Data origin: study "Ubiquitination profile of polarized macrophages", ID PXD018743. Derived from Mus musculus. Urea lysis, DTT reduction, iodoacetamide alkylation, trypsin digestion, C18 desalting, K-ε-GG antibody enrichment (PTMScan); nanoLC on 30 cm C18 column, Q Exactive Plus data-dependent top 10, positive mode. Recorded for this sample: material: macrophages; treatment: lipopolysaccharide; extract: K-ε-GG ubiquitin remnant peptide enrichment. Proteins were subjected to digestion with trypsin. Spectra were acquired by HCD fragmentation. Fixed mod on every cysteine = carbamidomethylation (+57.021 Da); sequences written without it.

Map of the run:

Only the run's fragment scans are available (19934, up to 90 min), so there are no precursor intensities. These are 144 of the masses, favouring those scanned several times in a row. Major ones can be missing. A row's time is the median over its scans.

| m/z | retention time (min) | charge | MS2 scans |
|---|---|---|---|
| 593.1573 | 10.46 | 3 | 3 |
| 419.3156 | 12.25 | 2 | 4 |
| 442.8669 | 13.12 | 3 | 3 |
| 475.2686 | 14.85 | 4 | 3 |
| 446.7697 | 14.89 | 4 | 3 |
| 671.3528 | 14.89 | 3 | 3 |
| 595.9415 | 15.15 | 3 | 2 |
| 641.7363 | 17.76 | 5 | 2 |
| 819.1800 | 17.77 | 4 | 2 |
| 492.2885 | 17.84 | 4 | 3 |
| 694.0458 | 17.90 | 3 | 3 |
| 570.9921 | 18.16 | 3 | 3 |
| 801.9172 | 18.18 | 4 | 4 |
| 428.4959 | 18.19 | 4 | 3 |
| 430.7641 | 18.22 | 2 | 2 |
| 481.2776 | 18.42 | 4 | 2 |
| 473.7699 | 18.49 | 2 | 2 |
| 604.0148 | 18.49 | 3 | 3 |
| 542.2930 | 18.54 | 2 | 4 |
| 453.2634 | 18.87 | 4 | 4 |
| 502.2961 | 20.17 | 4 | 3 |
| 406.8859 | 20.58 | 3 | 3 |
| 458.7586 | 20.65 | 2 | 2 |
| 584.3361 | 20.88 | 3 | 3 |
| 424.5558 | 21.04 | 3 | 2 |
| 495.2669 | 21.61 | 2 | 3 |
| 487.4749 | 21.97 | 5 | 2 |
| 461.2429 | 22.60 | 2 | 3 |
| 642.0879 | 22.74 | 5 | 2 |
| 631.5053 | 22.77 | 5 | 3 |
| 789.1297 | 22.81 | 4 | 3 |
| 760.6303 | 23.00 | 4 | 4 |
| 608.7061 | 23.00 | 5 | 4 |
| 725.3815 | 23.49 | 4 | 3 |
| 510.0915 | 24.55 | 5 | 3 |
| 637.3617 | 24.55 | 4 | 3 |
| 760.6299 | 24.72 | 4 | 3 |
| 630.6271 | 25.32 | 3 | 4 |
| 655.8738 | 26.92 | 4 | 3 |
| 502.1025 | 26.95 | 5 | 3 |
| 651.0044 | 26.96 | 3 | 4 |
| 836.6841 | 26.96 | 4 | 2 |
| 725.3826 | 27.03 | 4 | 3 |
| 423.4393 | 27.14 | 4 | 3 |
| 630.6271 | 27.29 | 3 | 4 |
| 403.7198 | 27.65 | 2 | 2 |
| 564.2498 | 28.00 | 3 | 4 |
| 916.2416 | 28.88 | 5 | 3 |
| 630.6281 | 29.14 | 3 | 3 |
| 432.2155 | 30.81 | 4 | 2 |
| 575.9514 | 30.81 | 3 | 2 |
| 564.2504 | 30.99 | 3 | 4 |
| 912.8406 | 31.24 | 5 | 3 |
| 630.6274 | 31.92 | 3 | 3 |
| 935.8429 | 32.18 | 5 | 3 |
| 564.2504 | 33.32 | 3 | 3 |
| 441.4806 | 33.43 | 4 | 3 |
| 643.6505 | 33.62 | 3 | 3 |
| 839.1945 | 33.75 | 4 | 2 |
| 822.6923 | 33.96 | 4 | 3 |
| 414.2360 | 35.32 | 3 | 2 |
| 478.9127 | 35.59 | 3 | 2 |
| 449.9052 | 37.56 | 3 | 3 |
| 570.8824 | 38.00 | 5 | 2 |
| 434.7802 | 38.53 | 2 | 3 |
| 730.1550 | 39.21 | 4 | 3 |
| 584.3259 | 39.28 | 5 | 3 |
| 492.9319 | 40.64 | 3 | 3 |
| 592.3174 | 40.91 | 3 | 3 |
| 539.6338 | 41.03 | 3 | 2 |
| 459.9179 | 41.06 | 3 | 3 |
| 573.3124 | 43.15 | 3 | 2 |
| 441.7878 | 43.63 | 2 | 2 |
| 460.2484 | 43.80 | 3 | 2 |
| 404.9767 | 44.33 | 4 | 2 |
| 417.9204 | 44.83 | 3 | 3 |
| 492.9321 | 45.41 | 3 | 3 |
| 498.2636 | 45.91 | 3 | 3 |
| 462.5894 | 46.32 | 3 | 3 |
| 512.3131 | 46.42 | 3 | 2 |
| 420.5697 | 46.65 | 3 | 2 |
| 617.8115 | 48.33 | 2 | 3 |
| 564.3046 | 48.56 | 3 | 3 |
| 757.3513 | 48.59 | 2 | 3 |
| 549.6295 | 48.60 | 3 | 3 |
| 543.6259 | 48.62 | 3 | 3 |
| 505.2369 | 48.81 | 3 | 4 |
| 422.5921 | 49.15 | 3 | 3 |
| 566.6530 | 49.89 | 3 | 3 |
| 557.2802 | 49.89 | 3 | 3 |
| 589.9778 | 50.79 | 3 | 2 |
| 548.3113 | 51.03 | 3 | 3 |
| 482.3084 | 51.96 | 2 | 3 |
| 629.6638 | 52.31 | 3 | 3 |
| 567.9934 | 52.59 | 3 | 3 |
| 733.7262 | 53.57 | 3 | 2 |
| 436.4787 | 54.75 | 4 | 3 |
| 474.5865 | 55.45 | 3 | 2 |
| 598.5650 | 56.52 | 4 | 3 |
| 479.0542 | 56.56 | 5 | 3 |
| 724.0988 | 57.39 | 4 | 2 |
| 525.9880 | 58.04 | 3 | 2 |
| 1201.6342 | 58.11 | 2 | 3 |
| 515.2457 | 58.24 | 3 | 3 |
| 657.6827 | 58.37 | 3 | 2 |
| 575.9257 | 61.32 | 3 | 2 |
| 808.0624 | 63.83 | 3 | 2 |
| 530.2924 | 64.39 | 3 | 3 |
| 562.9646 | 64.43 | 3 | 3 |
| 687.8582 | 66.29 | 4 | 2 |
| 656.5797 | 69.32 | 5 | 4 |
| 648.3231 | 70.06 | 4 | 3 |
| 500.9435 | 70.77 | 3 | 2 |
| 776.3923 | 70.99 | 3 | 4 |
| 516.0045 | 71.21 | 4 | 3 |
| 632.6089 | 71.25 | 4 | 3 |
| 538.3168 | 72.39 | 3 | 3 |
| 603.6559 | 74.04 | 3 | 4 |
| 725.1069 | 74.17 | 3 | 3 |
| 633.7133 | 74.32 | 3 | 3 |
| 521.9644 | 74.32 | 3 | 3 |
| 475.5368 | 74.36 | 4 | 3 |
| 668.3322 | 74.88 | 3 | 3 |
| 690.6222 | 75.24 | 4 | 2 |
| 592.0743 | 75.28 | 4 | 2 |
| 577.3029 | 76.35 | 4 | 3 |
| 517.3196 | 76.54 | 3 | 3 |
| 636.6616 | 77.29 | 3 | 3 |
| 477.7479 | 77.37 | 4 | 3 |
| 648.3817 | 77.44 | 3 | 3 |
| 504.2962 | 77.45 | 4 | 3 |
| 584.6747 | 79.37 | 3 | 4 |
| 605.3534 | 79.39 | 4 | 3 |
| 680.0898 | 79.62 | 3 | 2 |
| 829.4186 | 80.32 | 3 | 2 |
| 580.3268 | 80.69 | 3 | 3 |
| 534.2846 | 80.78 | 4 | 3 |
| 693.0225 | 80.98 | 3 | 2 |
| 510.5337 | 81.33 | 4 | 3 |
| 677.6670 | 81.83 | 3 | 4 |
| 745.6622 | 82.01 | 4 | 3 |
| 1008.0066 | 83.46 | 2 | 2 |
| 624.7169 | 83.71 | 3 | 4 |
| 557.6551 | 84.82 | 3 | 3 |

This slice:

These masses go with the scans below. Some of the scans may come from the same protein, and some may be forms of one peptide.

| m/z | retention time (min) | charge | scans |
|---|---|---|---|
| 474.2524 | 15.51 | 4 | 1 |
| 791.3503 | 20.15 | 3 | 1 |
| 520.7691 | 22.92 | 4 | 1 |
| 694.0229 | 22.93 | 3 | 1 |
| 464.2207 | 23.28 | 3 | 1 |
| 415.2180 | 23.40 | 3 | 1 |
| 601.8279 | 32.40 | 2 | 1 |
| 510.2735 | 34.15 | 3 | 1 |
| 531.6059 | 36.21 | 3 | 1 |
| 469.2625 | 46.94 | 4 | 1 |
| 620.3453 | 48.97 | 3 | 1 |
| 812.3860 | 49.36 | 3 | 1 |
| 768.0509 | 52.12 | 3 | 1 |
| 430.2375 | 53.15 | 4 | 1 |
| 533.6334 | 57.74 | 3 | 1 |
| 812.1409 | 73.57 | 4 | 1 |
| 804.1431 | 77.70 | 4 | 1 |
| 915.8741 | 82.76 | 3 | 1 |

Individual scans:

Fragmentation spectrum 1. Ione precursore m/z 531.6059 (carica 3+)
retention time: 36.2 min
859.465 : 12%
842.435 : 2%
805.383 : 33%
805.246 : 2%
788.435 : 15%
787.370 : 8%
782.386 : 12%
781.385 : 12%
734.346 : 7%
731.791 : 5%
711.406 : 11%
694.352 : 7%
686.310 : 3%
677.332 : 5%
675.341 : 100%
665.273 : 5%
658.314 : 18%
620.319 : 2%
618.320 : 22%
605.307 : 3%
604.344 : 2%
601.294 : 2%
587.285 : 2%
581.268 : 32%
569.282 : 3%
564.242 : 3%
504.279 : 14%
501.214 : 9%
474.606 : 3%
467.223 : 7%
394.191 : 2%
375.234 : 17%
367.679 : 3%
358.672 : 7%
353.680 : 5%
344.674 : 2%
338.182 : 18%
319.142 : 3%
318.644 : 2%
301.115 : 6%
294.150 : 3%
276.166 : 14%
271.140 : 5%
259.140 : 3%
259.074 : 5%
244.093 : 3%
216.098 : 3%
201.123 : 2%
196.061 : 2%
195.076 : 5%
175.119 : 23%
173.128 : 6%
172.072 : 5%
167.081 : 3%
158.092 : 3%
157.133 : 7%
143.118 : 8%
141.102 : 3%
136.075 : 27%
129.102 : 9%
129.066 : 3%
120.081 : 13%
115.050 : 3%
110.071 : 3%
Peaks accounted for: 175.119 y1; 276.166 y2; 375.234 y3; 504.279 y4; 618.320 y5; 675.341 y6; 788.435 y7; 859.465 y8; 605.307 b4; 734.346 b5; 367.679 b5++; 805.383 b6; 158.092 y1-NH3; 259.140 y2-NH3; 601.294 y5-NH3; 658.314 y6-NH3; 842.435 y8-NH3; 294.150 b4-H2O++; 358.672 b5-H2O++; 787.370 b6-H2O; 394.191 b6-H2O++; 172.072 int. GN; 173.128 int. VT-CO; 201.123 int. VT; 216.098 int. NT; 244.093 int. NE; 301.115 int. GNE; 120.081 imm F
Assignment: FK[+114.0429]NTEAIGNEVTR
Certainty: very high, 99%
Other candidates: none
Source protein: Phosphatidylinositol 4-kinase alpha (Pi4ka, E9Q3L2)

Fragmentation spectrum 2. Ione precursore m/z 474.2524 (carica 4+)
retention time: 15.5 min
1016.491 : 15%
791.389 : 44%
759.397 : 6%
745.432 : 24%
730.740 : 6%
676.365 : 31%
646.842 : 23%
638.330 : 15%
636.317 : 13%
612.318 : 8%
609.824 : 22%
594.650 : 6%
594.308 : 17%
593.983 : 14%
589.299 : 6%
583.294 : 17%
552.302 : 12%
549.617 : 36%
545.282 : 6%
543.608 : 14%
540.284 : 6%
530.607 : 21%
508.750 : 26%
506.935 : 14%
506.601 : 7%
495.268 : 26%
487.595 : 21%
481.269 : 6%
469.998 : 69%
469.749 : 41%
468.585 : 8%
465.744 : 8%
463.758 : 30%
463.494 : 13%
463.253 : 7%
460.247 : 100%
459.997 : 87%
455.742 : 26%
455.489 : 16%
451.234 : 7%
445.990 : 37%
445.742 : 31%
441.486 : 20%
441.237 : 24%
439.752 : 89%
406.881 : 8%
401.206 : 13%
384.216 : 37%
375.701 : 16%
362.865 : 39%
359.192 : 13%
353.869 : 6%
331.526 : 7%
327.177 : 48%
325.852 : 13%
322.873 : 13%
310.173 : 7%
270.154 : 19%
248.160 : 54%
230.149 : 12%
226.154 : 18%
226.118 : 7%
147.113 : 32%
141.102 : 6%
Peaks accounted for: 147.113 y1; 248.160 y2; 310.173 y4++; 676.365 y5; 791.389 y6; 1016.491 y8; 508.750 y8++; 270.154 b4++; 327.177 b5++; 375.701 b6++; 439.752 b7++; 325.852 b8+++; 552.302 b9++; 609.824 b10++; 406.881 b10+++; 638.330 b11++; 759.397 b12++; 506.601 b12+++; 549.617 b13+++; 583.294 b14+++; 230.149 y2-H2O; 359.192 y3-H2O; 612.318 y10-H2O++; 636.317 b5-NH3; 469.749 precursor-H2O++++; 469.998 precursor-NH3++++; 226.118 int. PQ; 226.154 int. PK
Assignment: RRPENPKPQDGK[+114.0429]ETK
Certainty: very high, 99%
Other candidates: none
Source protein: Y-box-binding protein 1 (Ybx1, P62960)

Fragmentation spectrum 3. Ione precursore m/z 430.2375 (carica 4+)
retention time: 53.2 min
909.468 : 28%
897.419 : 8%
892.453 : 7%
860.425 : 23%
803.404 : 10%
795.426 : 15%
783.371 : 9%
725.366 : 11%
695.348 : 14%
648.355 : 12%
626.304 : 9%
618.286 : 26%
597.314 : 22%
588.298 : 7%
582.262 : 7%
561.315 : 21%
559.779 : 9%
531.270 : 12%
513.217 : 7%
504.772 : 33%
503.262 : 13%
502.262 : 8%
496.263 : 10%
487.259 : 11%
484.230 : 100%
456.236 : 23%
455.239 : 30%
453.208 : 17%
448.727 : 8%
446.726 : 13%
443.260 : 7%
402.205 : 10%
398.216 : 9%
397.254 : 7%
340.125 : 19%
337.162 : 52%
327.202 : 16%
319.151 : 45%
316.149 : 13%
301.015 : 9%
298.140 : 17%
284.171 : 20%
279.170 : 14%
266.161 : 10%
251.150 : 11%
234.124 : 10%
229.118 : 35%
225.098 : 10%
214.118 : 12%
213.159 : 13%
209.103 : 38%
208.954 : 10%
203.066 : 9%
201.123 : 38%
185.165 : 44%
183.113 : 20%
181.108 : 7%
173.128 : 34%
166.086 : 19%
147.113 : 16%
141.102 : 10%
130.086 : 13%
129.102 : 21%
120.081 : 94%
Peaks accounted for: 147.113 y1; 284.171 y2; 397.254 y3; 648.355 y5; 795.426 y6; 398.216 y6++; 909.468 y7; 455.239 y7++; 504.772 y8++; 561.315 y9++; 209.103 b2; 337.162 b3; 484.230 b4; 597.314 b5; 129.102 y1-H2O; 130.086 y1-NH3; 266.161 y2-H2O; 446.726 y7-NH3++; 496.263 y8-NH3++; 319.151 b3-H2O; 181.108 a2; 456.236 a4; 185.165 int. LV-CO; 213.159 int. LV; 214.118 int. VN; 251.150 int. HI; 327.202 int. LVN; 513.217 int. NFNH; 120.081 imm F
Assignment: HAQFLLVNFNHIHK
Certainty: very high, 99%
Other candidates: none
Source protein: Phosphatidylinositol 4-kinase alpha (Pi4ka, E9Q3L2)

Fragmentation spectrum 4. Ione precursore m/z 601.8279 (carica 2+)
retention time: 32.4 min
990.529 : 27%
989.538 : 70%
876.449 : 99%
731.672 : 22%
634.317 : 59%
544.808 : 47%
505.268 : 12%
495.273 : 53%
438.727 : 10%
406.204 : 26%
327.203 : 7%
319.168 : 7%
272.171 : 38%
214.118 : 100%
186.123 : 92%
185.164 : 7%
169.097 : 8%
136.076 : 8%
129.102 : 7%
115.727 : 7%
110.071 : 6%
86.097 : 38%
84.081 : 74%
Peaks accounted for: 319.168 y3; 406.204 y4; 505.268 y5; 634.317 y6; 876.449 y7; 438.727 y7++; 989.538 y8; 495.273 y8++; 544.808 y9++; 214.118 b2; 327.203 b3; 186.123 a2; 86.097 imm L/I
Assignment: NVIK[+114.0429]EVSGSR
Certainty: very high, 99%
Other candidates: none
Source protein: Gasdermin-D (Gsdmd, Q9D8T2)

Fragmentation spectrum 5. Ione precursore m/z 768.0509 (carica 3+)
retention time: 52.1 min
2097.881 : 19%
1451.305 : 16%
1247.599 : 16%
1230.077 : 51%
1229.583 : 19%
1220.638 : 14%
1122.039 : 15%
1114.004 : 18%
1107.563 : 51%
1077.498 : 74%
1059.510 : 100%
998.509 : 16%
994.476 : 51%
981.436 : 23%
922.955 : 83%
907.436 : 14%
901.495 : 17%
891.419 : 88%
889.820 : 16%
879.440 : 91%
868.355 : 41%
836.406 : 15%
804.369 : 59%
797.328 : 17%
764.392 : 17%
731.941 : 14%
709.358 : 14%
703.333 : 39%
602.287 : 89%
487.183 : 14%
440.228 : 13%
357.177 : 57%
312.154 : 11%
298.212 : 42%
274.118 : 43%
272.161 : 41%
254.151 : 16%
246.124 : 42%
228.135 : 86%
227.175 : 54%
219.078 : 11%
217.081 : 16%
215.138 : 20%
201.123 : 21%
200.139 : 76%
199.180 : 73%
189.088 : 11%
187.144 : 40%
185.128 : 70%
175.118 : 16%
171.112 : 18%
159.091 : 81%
Peaks accounted for: 175.118 y1; 602.287 y5; 703.333 y6; 804.369 y7; 891.419 y8; 1077.498 y9; 1247.599 y11; 228.135 b2; 357.177 b3; 1229.583 y11-H2O; 200.139 a2; 159.091 imm W
Assignment: NLEISQQK[+114.0429]GIWSTTPSNER
Certainty: very high, 99%
Other candidates: none
Source protein: 3'-5' RNA helicase YTHDC2 (Ythdc2, B2RR83)

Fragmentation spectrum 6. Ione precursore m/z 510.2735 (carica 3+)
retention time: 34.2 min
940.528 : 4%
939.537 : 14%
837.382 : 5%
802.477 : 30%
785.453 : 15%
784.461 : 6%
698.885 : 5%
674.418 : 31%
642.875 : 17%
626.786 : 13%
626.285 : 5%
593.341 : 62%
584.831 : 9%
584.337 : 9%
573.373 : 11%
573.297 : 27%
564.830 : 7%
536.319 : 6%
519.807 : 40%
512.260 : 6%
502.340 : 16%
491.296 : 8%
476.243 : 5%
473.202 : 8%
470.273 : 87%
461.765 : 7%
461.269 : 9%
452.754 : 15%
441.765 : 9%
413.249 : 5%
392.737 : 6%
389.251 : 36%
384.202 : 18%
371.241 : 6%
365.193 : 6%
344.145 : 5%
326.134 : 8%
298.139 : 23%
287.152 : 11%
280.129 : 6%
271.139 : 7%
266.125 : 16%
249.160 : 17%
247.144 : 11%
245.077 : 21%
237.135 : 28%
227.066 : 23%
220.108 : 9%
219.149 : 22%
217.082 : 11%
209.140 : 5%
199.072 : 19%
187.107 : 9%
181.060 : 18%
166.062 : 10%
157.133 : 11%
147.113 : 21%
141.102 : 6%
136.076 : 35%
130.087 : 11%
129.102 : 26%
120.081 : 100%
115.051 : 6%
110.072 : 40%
Peaks accounted for: 147.113 y1; 389.251 y2; 502.340 y3; 573.373 y4; 674.418 y5; 802.477 y6; 939.537 y7; 470.273 y7++; 519.807 y8++; 593.341 y9++; 642.875 y10++; 245.077 b2; 344.145 b3; 129.102 y1-H2O; 130.087 y1-NH3; 371.241 y2-H2O; 784.461 y6-H2O; 785.453 y6-NH3; 392.737 y6-H2O++; 461.269 y7-H2O++; 584.337 y9-H2O++; 584.831 y9-NH3++; 227.066 b2-H2O; 326.134 b3-H2O; 473.202 b4-H2O; 837.382 b7-H2O; 217.082 a2; 209.140 int. VH-CO; 219.149 int. VF-CO; 237.135 int. VH; 247.144 int. VF; 266.125 int. HQ; 365.193 int. VHQ; 384.202 int. FVH; 512.260 int. FVHQ; 110.072 imm H; 120.081 imm F
Assignment: EDVFVHQTAIK[+114.0429]K
Certainty: very high, 99%
Other candidates: none
Source protein: Y-box-binding protein 1 (Ybx1, P62960) (or a close relative)

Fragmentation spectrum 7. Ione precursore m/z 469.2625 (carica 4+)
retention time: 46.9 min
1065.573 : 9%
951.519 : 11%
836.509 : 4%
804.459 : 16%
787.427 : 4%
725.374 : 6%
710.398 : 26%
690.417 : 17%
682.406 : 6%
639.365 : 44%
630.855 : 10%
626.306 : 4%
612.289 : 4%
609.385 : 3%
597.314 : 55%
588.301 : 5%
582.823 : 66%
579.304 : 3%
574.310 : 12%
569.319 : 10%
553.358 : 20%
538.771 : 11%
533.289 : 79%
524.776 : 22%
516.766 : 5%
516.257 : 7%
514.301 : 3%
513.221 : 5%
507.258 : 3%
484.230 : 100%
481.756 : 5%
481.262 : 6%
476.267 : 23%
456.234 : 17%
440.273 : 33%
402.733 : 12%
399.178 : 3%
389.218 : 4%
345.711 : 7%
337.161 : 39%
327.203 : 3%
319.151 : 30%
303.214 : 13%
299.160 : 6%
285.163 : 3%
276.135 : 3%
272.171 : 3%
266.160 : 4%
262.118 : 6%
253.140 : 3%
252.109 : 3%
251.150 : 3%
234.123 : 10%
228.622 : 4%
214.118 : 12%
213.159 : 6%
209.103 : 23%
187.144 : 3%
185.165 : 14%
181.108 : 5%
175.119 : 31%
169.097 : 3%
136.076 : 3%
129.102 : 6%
Against scan 3, the neutral mass is about 156.10 Da heavier. Recurring here: that scan's b2, b3, b4 and b5. Moved by the same mass: that scan's y1 to 303.214 (y2 here), y2 to 440.273 (y3 here), y3 to 553.358 (y4 here), y5 to 804.459 (y6 here), y6 to 951.519 (y7 here).
Peaks accounted for: 175.119 y1; 303.214 y2; 440.273 y3; 553.358 y4; 690.417 y5; 345.711 y5++; 804.459 y6; 402.733 y6++; 951.519 y7; 476.267 y7++; 1065.573 y8; 533.289 y8++; 582.823 y9++; 639.365 y10++; 209.103 b2; 337.161 b3; 484.230 b4; 597.314 b5; 299.160 b5++; 710.398 b6; 787.427 y6-NH3; 524.776 y8-NH3++; 574.310 y9-NH3++; 630.855 y10-NH3++; 319.151 b3-H2O; 579.304 b5-H2O; 181.108 a2; 456.234 a4; 569.319 a5; 682.406 a6; 185.165 int. LV-CO; 213.159 int. LV; 214.118 int. VN; 234.123 int. NF-CO; 251.150 int. HI; 252.109 int. NH; 262.118 int. NF; 266.160 int. HK; 276.135 int. QF; 327.203 int. LVN; 389.218 int. QFL; 399.178 int. FNH; 513.221 int. NFNH
Assignment: HAQFLLVNFNHIHKR
Certainty: very high, 99%
Other candidates: none
Source protein: Phosphatidylinositol 4-kinase alpha (Pi4ka, E9Q3L2)

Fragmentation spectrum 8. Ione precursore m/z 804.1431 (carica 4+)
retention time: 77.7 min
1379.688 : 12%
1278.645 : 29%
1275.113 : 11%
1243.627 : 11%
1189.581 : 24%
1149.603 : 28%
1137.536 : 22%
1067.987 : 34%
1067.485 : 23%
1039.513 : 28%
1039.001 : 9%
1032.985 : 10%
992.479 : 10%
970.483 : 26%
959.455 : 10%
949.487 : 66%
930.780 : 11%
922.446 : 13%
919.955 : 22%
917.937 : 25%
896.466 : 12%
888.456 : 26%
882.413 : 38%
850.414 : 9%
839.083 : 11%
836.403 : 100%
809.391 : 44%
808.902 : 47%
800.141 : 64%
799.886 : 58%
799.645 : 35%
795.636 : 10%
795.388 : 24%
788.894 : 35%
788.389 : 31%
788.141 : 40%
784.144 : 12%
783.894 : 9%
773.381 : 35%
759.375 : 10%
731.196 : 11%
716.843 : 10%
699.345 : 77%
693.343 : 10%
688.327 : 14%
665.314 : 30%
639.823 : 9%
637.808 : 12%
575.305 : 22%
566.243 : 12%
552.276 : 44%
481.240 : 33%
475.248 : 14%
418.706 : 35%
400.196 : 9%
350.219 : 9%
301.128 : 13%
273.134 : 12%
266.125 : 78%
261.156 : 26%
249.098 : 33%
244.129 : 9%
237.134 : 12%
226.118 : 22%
Peaks accounted for: 261.156 y2; 481.240 y4; 552.276 y5; 699.345 y6; 836.403 y7; 418.706 y7++; 949.487 y8; 475.248 y8++; 1149.603 y10; 575.305 y10++; 1278.645 y11; 639.823 y11++; 1379.688 y12; 919.955 y17++; 970.483 y18++; 1039.001 y19++; 1275.113 y24++; 850.414 y24+++; 266.125 b2; 566.243 b4; 665.314 b5; 922.446 b8; 1137.536 b10; 637.808 b11++; 688.327 b12++; 716.843 b13++; 773.381 b14++; 808.902 b15++; 882.413 b16++; 917.937 b17++; 1032.985 b19++; 1189.581 b22++; 839.083 b23+++; 930.780 b26+++; 244.129 y2-NH3; 249.098 b2-NH3; 959.455 b18-H2O++; 1067.485 b20-H2O++; 1067.987 b20-NH3++; 788.141 precursor-CH4SO++++; 799.645 precursor-H2O++++; 799.886 precursor-NH3++++; 273.134 int. NW-CO; 301.128 int. NW; 400.196 int. NWV; 788.389 precursor-CH4SO++++ M+1; 800.141 precursor-NH3++++ M+1
Assignment: HQNWVSGLSQHTGLAM[+15.9949]ATESILHFAGYNK
Certainty: very high, 99%
Other candidates: none
Source protein: Phosphatidylinositol 4-kinase alpha (Pi4ka, E9Q3L2)

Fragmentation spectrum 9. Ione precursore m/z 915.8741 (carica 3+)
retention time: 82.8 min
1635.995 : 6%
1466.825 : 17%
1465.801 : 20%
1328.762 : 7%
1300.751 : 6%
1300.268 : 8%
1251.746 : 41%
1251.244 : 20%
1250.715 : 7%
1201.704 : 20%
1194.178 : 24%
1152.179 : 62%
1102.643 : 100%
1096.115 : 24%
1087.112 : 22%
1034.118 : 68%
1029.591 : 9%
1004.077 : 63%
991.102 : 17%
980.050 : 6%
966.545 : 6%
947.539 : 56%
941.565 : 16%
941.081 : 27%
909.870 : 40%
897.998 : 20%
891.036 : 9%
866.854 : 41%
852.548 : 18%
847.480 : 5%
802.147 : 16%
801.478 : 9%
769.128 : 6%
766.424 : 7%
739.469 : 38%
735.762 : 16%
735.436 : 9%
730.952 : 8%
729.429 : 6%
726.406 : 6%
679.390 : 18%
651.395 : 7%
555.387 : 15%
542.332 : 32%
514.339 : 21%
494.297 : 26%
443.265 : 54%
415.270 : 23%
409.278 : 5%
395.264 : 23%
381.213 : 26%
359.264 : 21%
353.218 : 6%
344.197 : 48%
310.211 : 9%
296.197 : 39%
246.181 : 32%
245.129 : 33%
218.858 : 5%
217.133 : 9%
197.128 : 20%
Peaks accounted for: 246.181 y2; 359.264 y3; 555.387 y5; 739.469 y7; 852.548 y8; 1034.118 y19++; 1102.643 y20++; 1152.179 y21++; 1201.704 y22++; 801.478 y22+++; 1251.244 y23++; 866.854 y24+++; 245.129 b2; 344.197 b3; 443.265 b4; 542.332 b5; 679.390 b6; 766.424 b7; 966.545 b9; 897.998 b16++; 947.539 b17++; 1004.077 b18++; 1096.115 b20++; 1194.178 b22++; 1250.715 b23++; 1300.268 b24++; 847.480 b8-H2O; 1087.112 b20-H2O++; 217.133 a2; 415.270 a4; 514.339 a5; 651.395 a6; 909.870 precursor-H2O+++; 197.128 int. PV; 296.197 int. PVV; 310.211 int. VIP; 381.213 int. PSPV; 395.264 int. PVVV; 409.278 int. PVLV; 494.297 int. PSPVL; 1251.746 y23++ M+1
Assignment: FPVVVHSVTPSLRDFLVIPSPVLVK
Certainty: very high, 98%
Other candidates: none
Source protein: Phosphatidylinositol 4-kinase alpha (Pi4ka, E9Q3L2)

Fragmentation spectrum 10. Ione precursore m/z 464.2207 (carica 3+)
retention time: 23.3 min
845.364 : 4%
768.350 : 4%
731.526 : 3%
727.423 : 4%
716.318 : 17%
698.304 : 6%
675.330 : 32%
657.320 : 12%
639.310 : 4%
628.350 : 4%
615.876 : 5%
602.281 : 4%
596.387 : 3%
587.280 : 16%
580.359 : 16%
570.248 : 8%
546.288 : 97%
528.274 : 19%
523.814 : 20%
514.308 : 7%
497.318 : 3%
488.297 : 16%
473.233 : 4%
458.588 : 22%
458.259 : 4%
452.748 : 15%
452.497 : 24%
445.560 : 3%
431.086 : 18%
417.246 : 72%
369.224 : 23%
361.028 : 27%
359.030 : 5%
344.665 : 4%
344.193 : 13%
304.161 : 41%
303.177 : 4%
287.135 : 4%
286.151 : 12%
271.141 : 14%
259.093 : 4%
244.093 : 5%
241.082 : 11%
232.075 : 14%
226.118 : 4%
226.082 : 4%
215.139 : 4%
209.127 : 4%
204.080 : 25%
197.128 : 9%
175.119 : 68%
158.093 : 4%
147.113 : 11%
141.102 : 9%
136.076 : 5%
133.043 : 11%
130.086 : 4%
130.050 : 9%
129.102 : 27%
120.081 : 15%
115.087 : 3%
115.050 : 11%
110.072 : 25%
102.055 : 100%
Peaks accounted for: 175.119 y1; 304.161 y2; 417.246 y3; 209.127 y3++; 546.288 y4; 675.330 y5; 344.193 b2; 473.233 b3; 587.280 b4; 716.318 b5; 845.364 b6; 158.093 y1-NH3; 286.151 y2-H2O; 287.135 y2-NH3; 528.274 y4-H2O; 657.320 y5-H2O; 570.248 b4-NH3; 698.304 b5-H2O; 226.082 int. EN-H2O; 241.082 int. EE-H2O; 244.093 int. EN; 259.093 int. EE; 102.055 imm E
Assignment: TK[+114.0429]ENEEELER
Certainty: very high, 98%
Other candidates: none
Source protein: Phosphatidylinositol 4-kinase alpha (Pi4ka, E9Q3L2)

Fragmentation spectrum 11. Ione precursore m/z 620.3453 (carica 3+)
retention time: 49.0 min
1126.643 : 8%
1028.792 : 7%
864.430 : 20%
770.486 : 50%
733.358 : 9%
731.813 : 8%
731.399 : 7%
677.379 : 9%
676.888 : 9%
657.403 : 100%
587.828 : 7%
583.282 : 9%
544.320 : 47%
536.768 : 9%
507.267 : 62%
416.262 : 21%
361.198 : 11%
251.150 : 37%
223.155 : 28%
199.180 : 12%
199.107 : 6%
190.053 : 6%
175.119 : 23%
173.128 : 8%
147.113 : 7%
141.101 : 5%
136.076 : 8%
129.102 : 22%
Peaks accounted for: 175.119 y1; 416.262 y3; 544.320 y4; 657.403 y5; 770.486 y6; 676.888 y10++; 251.150 b2; 507.267 b4; 733.358 b6; 361.198 b3-H2O; 223.155 a2; 583.282 int. PENK[+114.0429]
Assignment: HLQQPENK[+114.0429]ILQQLR
Certainty: very high, 99%
Other candidates: none
Source protein: Gasdermin-D (Gsdmd, Q9D8T2)

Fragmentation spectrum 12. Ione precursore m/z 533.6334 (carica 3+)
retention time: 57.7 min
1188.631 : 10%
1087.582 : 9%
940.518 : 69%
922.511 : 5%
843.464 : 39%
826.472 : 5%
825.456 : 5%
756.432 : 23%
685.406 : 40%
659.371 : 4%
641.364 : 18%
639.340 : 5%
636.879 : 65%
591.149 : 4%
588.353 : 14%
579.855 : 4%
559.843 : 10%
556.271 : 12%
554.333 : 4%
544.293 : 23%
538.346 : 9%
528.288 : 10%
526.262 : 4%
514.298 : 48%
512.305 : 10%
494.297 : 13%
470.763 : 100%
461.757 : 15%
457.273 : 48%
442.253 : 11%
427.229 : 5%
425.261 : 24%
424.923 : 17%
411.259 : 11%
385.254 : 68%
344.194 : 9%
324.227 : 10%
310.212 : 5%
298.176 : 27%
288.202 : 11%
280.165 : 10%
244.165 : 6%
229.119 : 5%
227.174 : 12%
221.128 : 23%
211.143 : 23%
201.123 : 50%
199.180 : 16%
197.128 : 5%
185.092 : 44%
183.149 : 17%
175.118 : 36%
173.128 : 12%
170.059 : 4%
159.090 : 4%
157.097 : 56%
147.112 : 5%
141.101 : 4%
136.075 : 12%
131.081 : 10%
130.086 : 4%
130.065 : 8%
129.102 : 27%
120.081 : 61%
Peaks accounted for: 175.118 y1; 288.202 y2; 385.254 y3; 514.298 y4; 940.518 y7; 470.763 y7++; 1087.582 y8; 544.293 y8++; 1188.631 y9; 185.092 b2; 298.176 b3; 411.259 b4; 512.305 b5; 659.371 b6; 756.432 b7; 843.464 b8; 922.511 y7-H2O; 461.757 y7-H2O++; 280.165 b3-H2O; 494.297 b5-H2O; 641.364 b6-H2O; 825.456 b8-H2O; 157.097 a2; 183.149 int. PL-CO; 199.180 int. LL-CO; 211.143 int. PL; 227.174 int. LL; 324.227 int. PLL; 427.229 int. PSK[+114.0429]; 556.271 int. PSK[+114.0429]E; 120.081 imm F
Assignment: SPLLTFPSK[+114.0429]EPLR
Certainty: very high, 99%
Other candidates: none
Source protein: Phosphatidylinositol 4-kinase alpha (Pi4ka, E9Q3L2)

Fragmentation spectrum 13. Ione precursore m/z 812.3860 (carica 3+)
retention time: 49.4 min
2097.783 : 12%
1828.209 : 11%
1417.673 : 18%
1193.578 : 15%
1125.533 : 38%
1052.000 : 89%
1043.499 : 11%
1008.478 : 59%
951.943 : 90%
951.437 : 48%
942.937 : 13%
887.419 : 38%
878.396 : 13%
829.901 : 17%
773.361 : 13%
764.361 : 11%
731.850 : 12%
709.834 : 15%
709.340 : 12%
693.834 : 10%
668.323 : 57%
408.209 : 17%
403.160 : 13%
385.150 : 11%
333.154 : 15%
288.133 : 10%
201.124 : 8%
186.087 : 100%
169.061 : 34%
Peaks accounted for: 408.209 y4; 668.323 y6; 951.437 y9; 1193.578 y10; 1417.673 y12; 709.340 y12++; 773.361 y13++; 829.901 y14++; 887.419 y15++; 951.943 y16++; 1008.478 y17++; 1052.000 y18++; 1125.533 y19++; 186.087 b2; 333.154 b3; 764.361 y13-H2O++; 942.937 y16-H2O++; 169.061 b2-NH3; 403.160 b4-NH3; 201.124 int. SL
Assignment: ANFSLEDIQHSK[+114.0429]GPEPYSSSK
Certainty: very high, 99%
Other candidates: none
Source protein: 3-keto-steroid reductase/17-beta-hydroxysteroid dehydrogenase 7 (Hsd17b7, O88736)

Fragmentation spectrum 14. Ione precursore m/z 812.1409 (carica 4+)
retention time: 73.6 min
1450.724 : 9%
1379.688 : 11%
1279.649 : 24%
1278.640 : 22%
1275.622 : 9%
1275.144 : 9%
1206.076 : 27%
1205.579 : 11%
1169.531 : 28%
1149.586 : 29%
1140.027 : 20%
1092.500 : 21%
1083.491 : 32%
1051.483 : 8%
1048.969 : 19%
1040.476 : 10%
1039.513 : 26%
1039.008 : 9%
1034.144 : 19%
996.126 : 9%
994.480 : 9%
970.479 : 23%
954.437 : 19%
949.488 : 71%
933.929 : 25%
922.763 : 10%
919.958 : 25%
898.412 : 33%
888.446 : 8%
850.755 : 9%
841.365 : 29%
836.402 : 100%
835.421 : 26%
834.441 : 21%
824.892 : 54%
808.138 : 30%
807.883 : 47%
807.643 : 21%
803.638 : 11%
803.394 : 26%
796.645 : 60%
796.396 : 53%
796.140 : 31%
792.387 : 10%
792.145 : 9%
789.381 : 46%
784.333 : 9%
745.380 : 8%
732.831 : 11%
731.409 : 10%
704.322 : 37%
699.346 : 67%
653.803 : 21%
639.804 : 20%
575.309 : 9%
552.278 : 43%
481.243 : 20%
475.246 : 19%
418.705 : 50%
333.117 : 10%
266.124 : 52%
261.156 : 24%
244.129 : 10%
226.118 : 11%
Relative to scan 8, the neutral mass is about 31.99 Da heavier. The peaks in common include that scan's y8++, y10, y10++, y11, y12, y17++, y18++ and y19++. Moved by the same mass, divided by the ion's charge: scan 8's b8 to 954.437, b10 to 1169.531, b11++ to 653.803, b12++ to 704.322, b13++ to 732.831.
Peaks accounted for: 261.156 y2; 481.243 y4; 552.278 y5; 699.346 y6; 836.402 y7; 418.705 y7++; 949.488 y8; 475.246 y8++; 1149.586 y10; 575.309 y10++; 1278.640 y11; 1379.688 y12; 1450.724 y13; 919.958 y17++; 970.479 y18++; 1039.008 y19++; 1275.144 y24++; 266.124 b2; 784.333 b6; 841.365 b7; 954.437 b8; 1169.531 b10; 653.803 b11++; 704.322 b12++; 732.831 b13++; 789.381 b14++; 824.892 b15++; 898.412 b16++; 933.929 b17++; 1048.969 b19++; 1092.500 b20++; 1205.579 b22++; 244.129 y2-NH3; 1040.476 b19-NH3++; 1083.491 b20-H2O++; 1140.027 b21-H2O++; 796.140 precursor-CH4SO++++; 807.643 precursor-H2O++++; 807.883 precursor-NH3++++; 333.117 int. NW[+31.9898]; 796.396 precursor-CH4SO++++ M+1; 796.645 precursor-CH4SO++++ M+2; 808.138 precursor-NH3++++ M+1; 1206.076 b22++ M+1; 1279.649 y11 M+1
Assignment: HQNW[+31.9898]VSGLSQHTGLAM[+15.9949]ATESILHFAGYNK
Certainty: high, 85%
Other candidates: other (very low, 15%)
Source protein: Phosphatidylinositol 4-kinase alpha (Pi4ka, E9Q3L2)

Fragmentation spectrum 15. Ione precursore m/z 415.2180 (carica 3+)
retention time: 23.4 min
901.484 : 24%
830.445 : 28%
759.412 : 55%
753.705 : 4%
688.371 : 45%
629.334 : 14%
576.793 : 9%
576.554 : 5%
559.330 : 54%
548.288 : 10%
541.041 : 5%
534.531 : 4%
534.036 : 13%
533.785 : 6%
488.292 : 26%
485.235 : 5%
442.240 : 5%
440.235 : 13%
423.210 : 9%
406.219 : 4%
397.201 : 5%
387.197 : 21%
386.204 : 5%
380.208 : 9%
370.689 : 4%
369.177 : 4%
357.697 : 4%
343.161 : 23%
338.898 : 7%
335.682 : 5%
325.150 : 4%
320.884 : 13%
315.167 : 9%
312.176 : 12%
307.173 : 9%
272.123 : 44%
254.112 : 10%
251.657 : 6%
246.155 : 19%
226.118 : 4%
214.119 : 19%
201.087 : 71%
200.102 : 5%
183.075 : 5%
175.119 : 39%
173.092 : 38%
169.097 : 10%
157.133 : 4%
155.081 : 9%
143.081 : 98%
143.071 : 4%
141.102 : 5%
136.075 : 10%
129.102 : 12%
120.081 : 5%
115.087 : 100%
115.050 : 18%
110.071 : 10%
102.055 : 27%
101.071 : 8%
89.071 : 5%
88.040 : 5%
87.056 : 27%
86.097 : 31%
Peaks accounted for: 175.119 y1; 246.155 y2; 488.292 y3; 559.330 y4; 688.371 y5; 759.412 y6; 380.208 y6++; 830.445 y7; 901.484 y8; 143.081 b2; 214.119 b3; 343.161 b4; 485.235 b6; 335.682 y5-H2O++; 442.240 y8-H2O++; 325.150 b4-H2O; 115.087 a2; 315.167 a4; 173.092 int. AE-CO; 183.075 int. AE-H2O; 201.087 int. AE; 254.112 int. AAE-H2O; 272.123 int. AAE; 102.055 imm E
Assignment: AAAEAAAEAK[+114.0429]AR
Certainty: very high, 99%
Other candidates: none
Source protein: Melanoma-associated antigen D1 (Maged2, Q9ER67)

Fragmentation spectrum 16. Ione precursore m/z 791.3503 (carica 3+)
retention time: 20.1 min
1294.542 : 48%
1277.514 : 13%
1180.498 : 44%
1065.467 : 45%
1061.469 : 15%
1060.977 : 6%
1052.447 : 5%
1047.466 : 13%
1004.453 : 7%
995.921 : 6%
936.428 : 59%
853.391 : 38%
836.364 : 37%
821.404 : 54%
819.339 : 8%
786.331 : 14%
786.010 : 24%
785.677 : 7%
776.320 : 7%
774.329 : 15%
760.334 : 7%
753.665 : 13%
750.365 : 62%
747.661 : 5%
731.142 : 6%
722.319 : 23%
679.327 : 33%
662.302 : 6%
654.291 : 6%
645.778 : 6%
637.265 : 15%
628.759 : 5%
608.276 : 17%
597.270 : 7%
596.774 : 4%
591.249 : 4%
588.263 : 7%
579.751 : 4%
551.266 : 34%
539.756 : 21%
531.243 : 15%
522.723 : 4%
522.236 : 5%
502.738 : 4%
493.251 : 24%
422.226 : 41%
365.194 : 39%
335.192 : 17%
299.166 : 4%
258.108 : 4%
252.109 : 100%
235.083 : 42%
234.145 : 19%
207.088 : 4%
Peaks accounted for: 234.145 y2; 335.192 y3; 422.226 y4; 551.266 y5; 679.327 y6; 750.365 y7; 821.404 y8; 936.428 y9; 1065.467 y10; 1180.498 y11; 1294.542 y12; 1060.977 y18++; 252.109 b2; 365.194 b3; 493.251 b4; 608.276 b5; 722.319 b6; 836.364 b7; 539.756 b8++; 596.774 b9++; 654.291 b10++; 776.320 b12++; 662.302 y6-NH3; 1047.466 y10-H2O; 1277.514 y12-NH3; 760.334 y13-NH3++; 995.921 y17-NH3++; 1052.447 y18-NH3++; 235.083 b2-NH3; 591.249 b5-NH3; 819.339 b7-NH3; 1061.469 b8-NH3; 531.243 b8-NH3++; 588.263 b9-NH3++; 645.778 b10-NH3++; 785.677 precursor-NH3+++; 258.108 int. QE
Assignment: NHLQDNNK[+114.0429]NDEDAAQESTSK
Certainty: very high, 99%
Other candidates: none
Source protein: DNA annealing helicase and endonuclease ZRANB3 (Zranb3, Q6NZP1)

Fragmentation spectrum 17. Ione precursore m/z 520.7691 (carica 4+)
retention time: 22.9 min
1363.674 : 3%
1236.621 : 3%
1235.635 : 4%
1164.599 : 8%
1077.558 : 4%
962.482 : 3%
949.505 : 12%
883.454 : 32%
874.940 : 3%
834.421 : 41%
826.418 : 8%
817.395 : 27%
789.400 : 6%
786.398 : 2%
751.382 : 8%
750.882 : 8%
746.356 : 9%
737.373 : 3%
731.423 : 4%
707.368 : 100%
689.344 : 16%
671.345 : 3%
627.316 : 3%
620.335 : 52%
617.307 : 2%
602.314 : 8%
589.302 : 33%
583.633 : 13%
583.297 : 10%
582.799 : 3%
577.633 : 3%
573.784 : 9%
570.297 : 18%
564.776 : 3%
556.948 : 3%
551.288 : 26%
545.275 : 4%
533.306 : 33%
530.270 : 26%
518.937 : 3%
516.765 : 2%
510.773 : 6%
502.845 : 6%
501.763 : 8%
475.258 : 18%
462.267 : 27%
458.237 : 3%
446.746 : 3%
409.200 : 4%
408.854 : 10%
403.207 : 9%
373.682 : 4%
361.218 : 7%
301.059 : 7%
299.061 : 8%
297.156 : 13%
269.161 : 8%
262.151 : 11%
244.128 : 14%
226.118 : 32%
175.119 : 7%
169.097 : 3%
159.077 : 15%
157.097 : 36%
Peaks accounted for: 175.119 y1; 262.151 y2; 361.218 y3; 462.267 y4; 533.306 y5; 620.335 y6; 707.368 y7; 949.505 y8; 475.258 y8++; 510.773 y9++; 1077.558 y10; 1164.599 y11; 582.799 y11++; 1235.635 y12; 1363.674 y13; 750.882 y14++; 786.398 y15++; 556.948 y16+++; 883.454 y17++; 589.302 y17+++; 962.482 y19++; 157.097 b2; 244.128 b3; 602.314 y6-H2O; 501.763 y9-H2O++; 826.418 y16-NH3++; 874.940 y17-NH3++; 226.118 b3-H2O; 297.156 b4-H2O; 159.077 int. SA; 169.097 int. AP; 403.207 int. PPAH; 458.237 int. SGAK[+114.0429]; 751.382 y14++ M+1
Assignment: GVSAPPAHQASGAK[+114.0429]SSATVSR
Certainty: very high, 99%
Other candidates: none
Source protein: Sorting nexin (Snx18, Q8C788)

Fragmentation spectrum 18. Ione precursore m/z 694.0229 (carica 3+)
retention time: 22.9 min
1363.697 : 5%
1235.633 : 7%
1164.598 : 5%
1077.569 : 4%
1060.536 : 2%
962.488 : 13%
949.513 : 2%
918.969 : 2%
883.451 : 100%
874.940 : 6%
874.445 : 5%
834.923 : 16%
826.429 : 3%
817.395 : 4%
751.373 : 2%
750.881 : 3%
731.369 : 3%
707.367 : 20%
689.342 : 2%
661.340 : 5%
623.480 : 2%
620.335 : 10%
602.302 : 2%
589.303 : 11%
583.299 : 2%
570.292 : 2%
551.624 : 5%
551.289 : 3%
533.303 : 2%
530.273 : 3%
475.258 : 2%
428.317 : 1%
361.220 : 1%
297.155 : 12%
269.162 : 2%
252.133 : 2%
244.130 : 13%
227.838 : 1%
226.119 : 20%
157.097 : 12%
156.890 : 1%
The same neutral mass as scan 17, at another charge and at about the same time. Recurring here: scan 17's y8++, y10, y11, y12, y13, y14++, y17++ and y19++.
Peaks accounted for: 361.220 y3; 533.303 y5; 620.335 y6; 707.367 y7; 949.513 y8; 475.258 y8++; 1077.569 y10; 1164.598 y11; 1235.633 y12; 1363.697 y13; 750.881 y14++; 834.923 y16++; 883.451 y17++; 918.969 y18++; 962.488 y19++; 157.097 b2; 244.130 b3; 874.445 y17-H2O++; 874.940 y17-NH3++; 226.119 b3-H2O; 297.155 b4-H2O; 602.302 int. PPAHQA
Assignment: GVSAPPAHQASGAK[+114.0429]SSATVSR
Certainty: very high, 99%
Other candidates: none
Source protein: Sorting nexin (Snx18, Q8C788)

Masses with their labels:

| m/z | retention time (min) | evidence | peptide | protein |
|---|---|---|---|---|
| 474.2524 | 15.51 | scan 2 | RRPENPKPQDGK[+114.0429]ETK | Ybx1 |
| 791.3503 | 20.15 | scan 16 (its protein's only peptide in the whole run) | NHLQDNNK[+114.0429]NDEDAAQESTSK | Zranb3 (rests on one peptide) |
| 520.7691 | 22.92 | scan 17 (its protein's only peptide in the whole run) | GVSAPPAHQASGAK[+114.0429]SSATVSR | Snx18 (rests on one peptide) |
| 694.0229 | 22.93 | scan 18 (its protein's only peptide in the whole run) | GVSAPPAHQASGAK[+114.0429]SSATVSR | Snx18 (rests on one peptide) |
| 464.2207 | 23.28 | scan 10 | TK[+114.0429]ENEEELER | Pi4ka |
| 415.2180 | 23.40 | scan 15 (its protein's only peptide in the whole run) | AAAEAAAEAK[+114.0429]AR | Maged2 (rests on one peptide) |
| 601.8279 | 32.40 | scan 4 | NVIK[+114.0429]EVSGSR | Gsdmd |
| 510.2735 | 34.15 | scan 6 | EDVFVHQTAIK[+114.0429]K | Ybx1 (or a close relative) |
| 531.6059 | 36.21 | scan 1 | FK[+114.0429]NTEAIGNEVTR | Pi4ka |
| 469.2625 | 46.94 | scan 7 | HAQFLLVNFNHIHKR | Pi4ka |
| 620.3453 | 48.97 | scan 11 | HLQQPENK[+114.0429]ILQQLR | Gsdmd |
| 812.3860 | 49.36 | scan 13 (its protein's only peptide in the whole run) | ANFSLEDIQHSK[+114.0429]GPEPYSSSK | Hsd17b7 (rests on one peptide) |
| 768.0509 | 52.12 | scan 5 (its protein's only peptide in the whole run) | NLEISQQK[+114.0429]GIWSTTPSNER | Ythdc2 (rests on one peptide) |
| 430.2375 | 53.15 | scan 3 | HAQFLLVNFNHIHK | Pi4ka |
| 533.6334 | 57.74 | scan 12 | SPLLTFPSK[+114.0429]EPLR | Pi4ka |
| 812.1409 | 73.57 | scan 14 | HQNW[+31.9898]VSGLSQHTGLAM[+15.9949]ATESILHFAGYNK | Pi4ka |
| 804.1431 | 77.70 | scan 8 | HQNWVSGLSQHTGLAM[+15.9949]ATESILHFAGYNK | Pi4ka |
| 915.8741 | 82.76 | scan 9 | FPVVVHSVTPSLRDFLVIPSPVLVK | Pi4ka |

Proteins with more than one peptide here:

- Scans 1, 3, 7, 8, 9, 10, 12 and 14: 7 peptides of Phosphatidylinositol 4-kinase alpha (Pi4ka, E9Q3L2). These scans cover residues 499-523, 833-845, 960-984, 1090-1118 and 1565-1577 of its 2105 residues.
- Scans 2 and 6: 2 peptides of Y-box-binding protein 1 (Ybx1, P62960). These scans cover residues 80-91 and 288-302 of its 322 residues. 1 of the peptides could also come from a close relative.
- Scans 4 and 11: 2 peptides of Gasdermin-D (Gsdmd, Q9D8T2). These scans cover residues 11-20 and 139-152 of its 487 residues.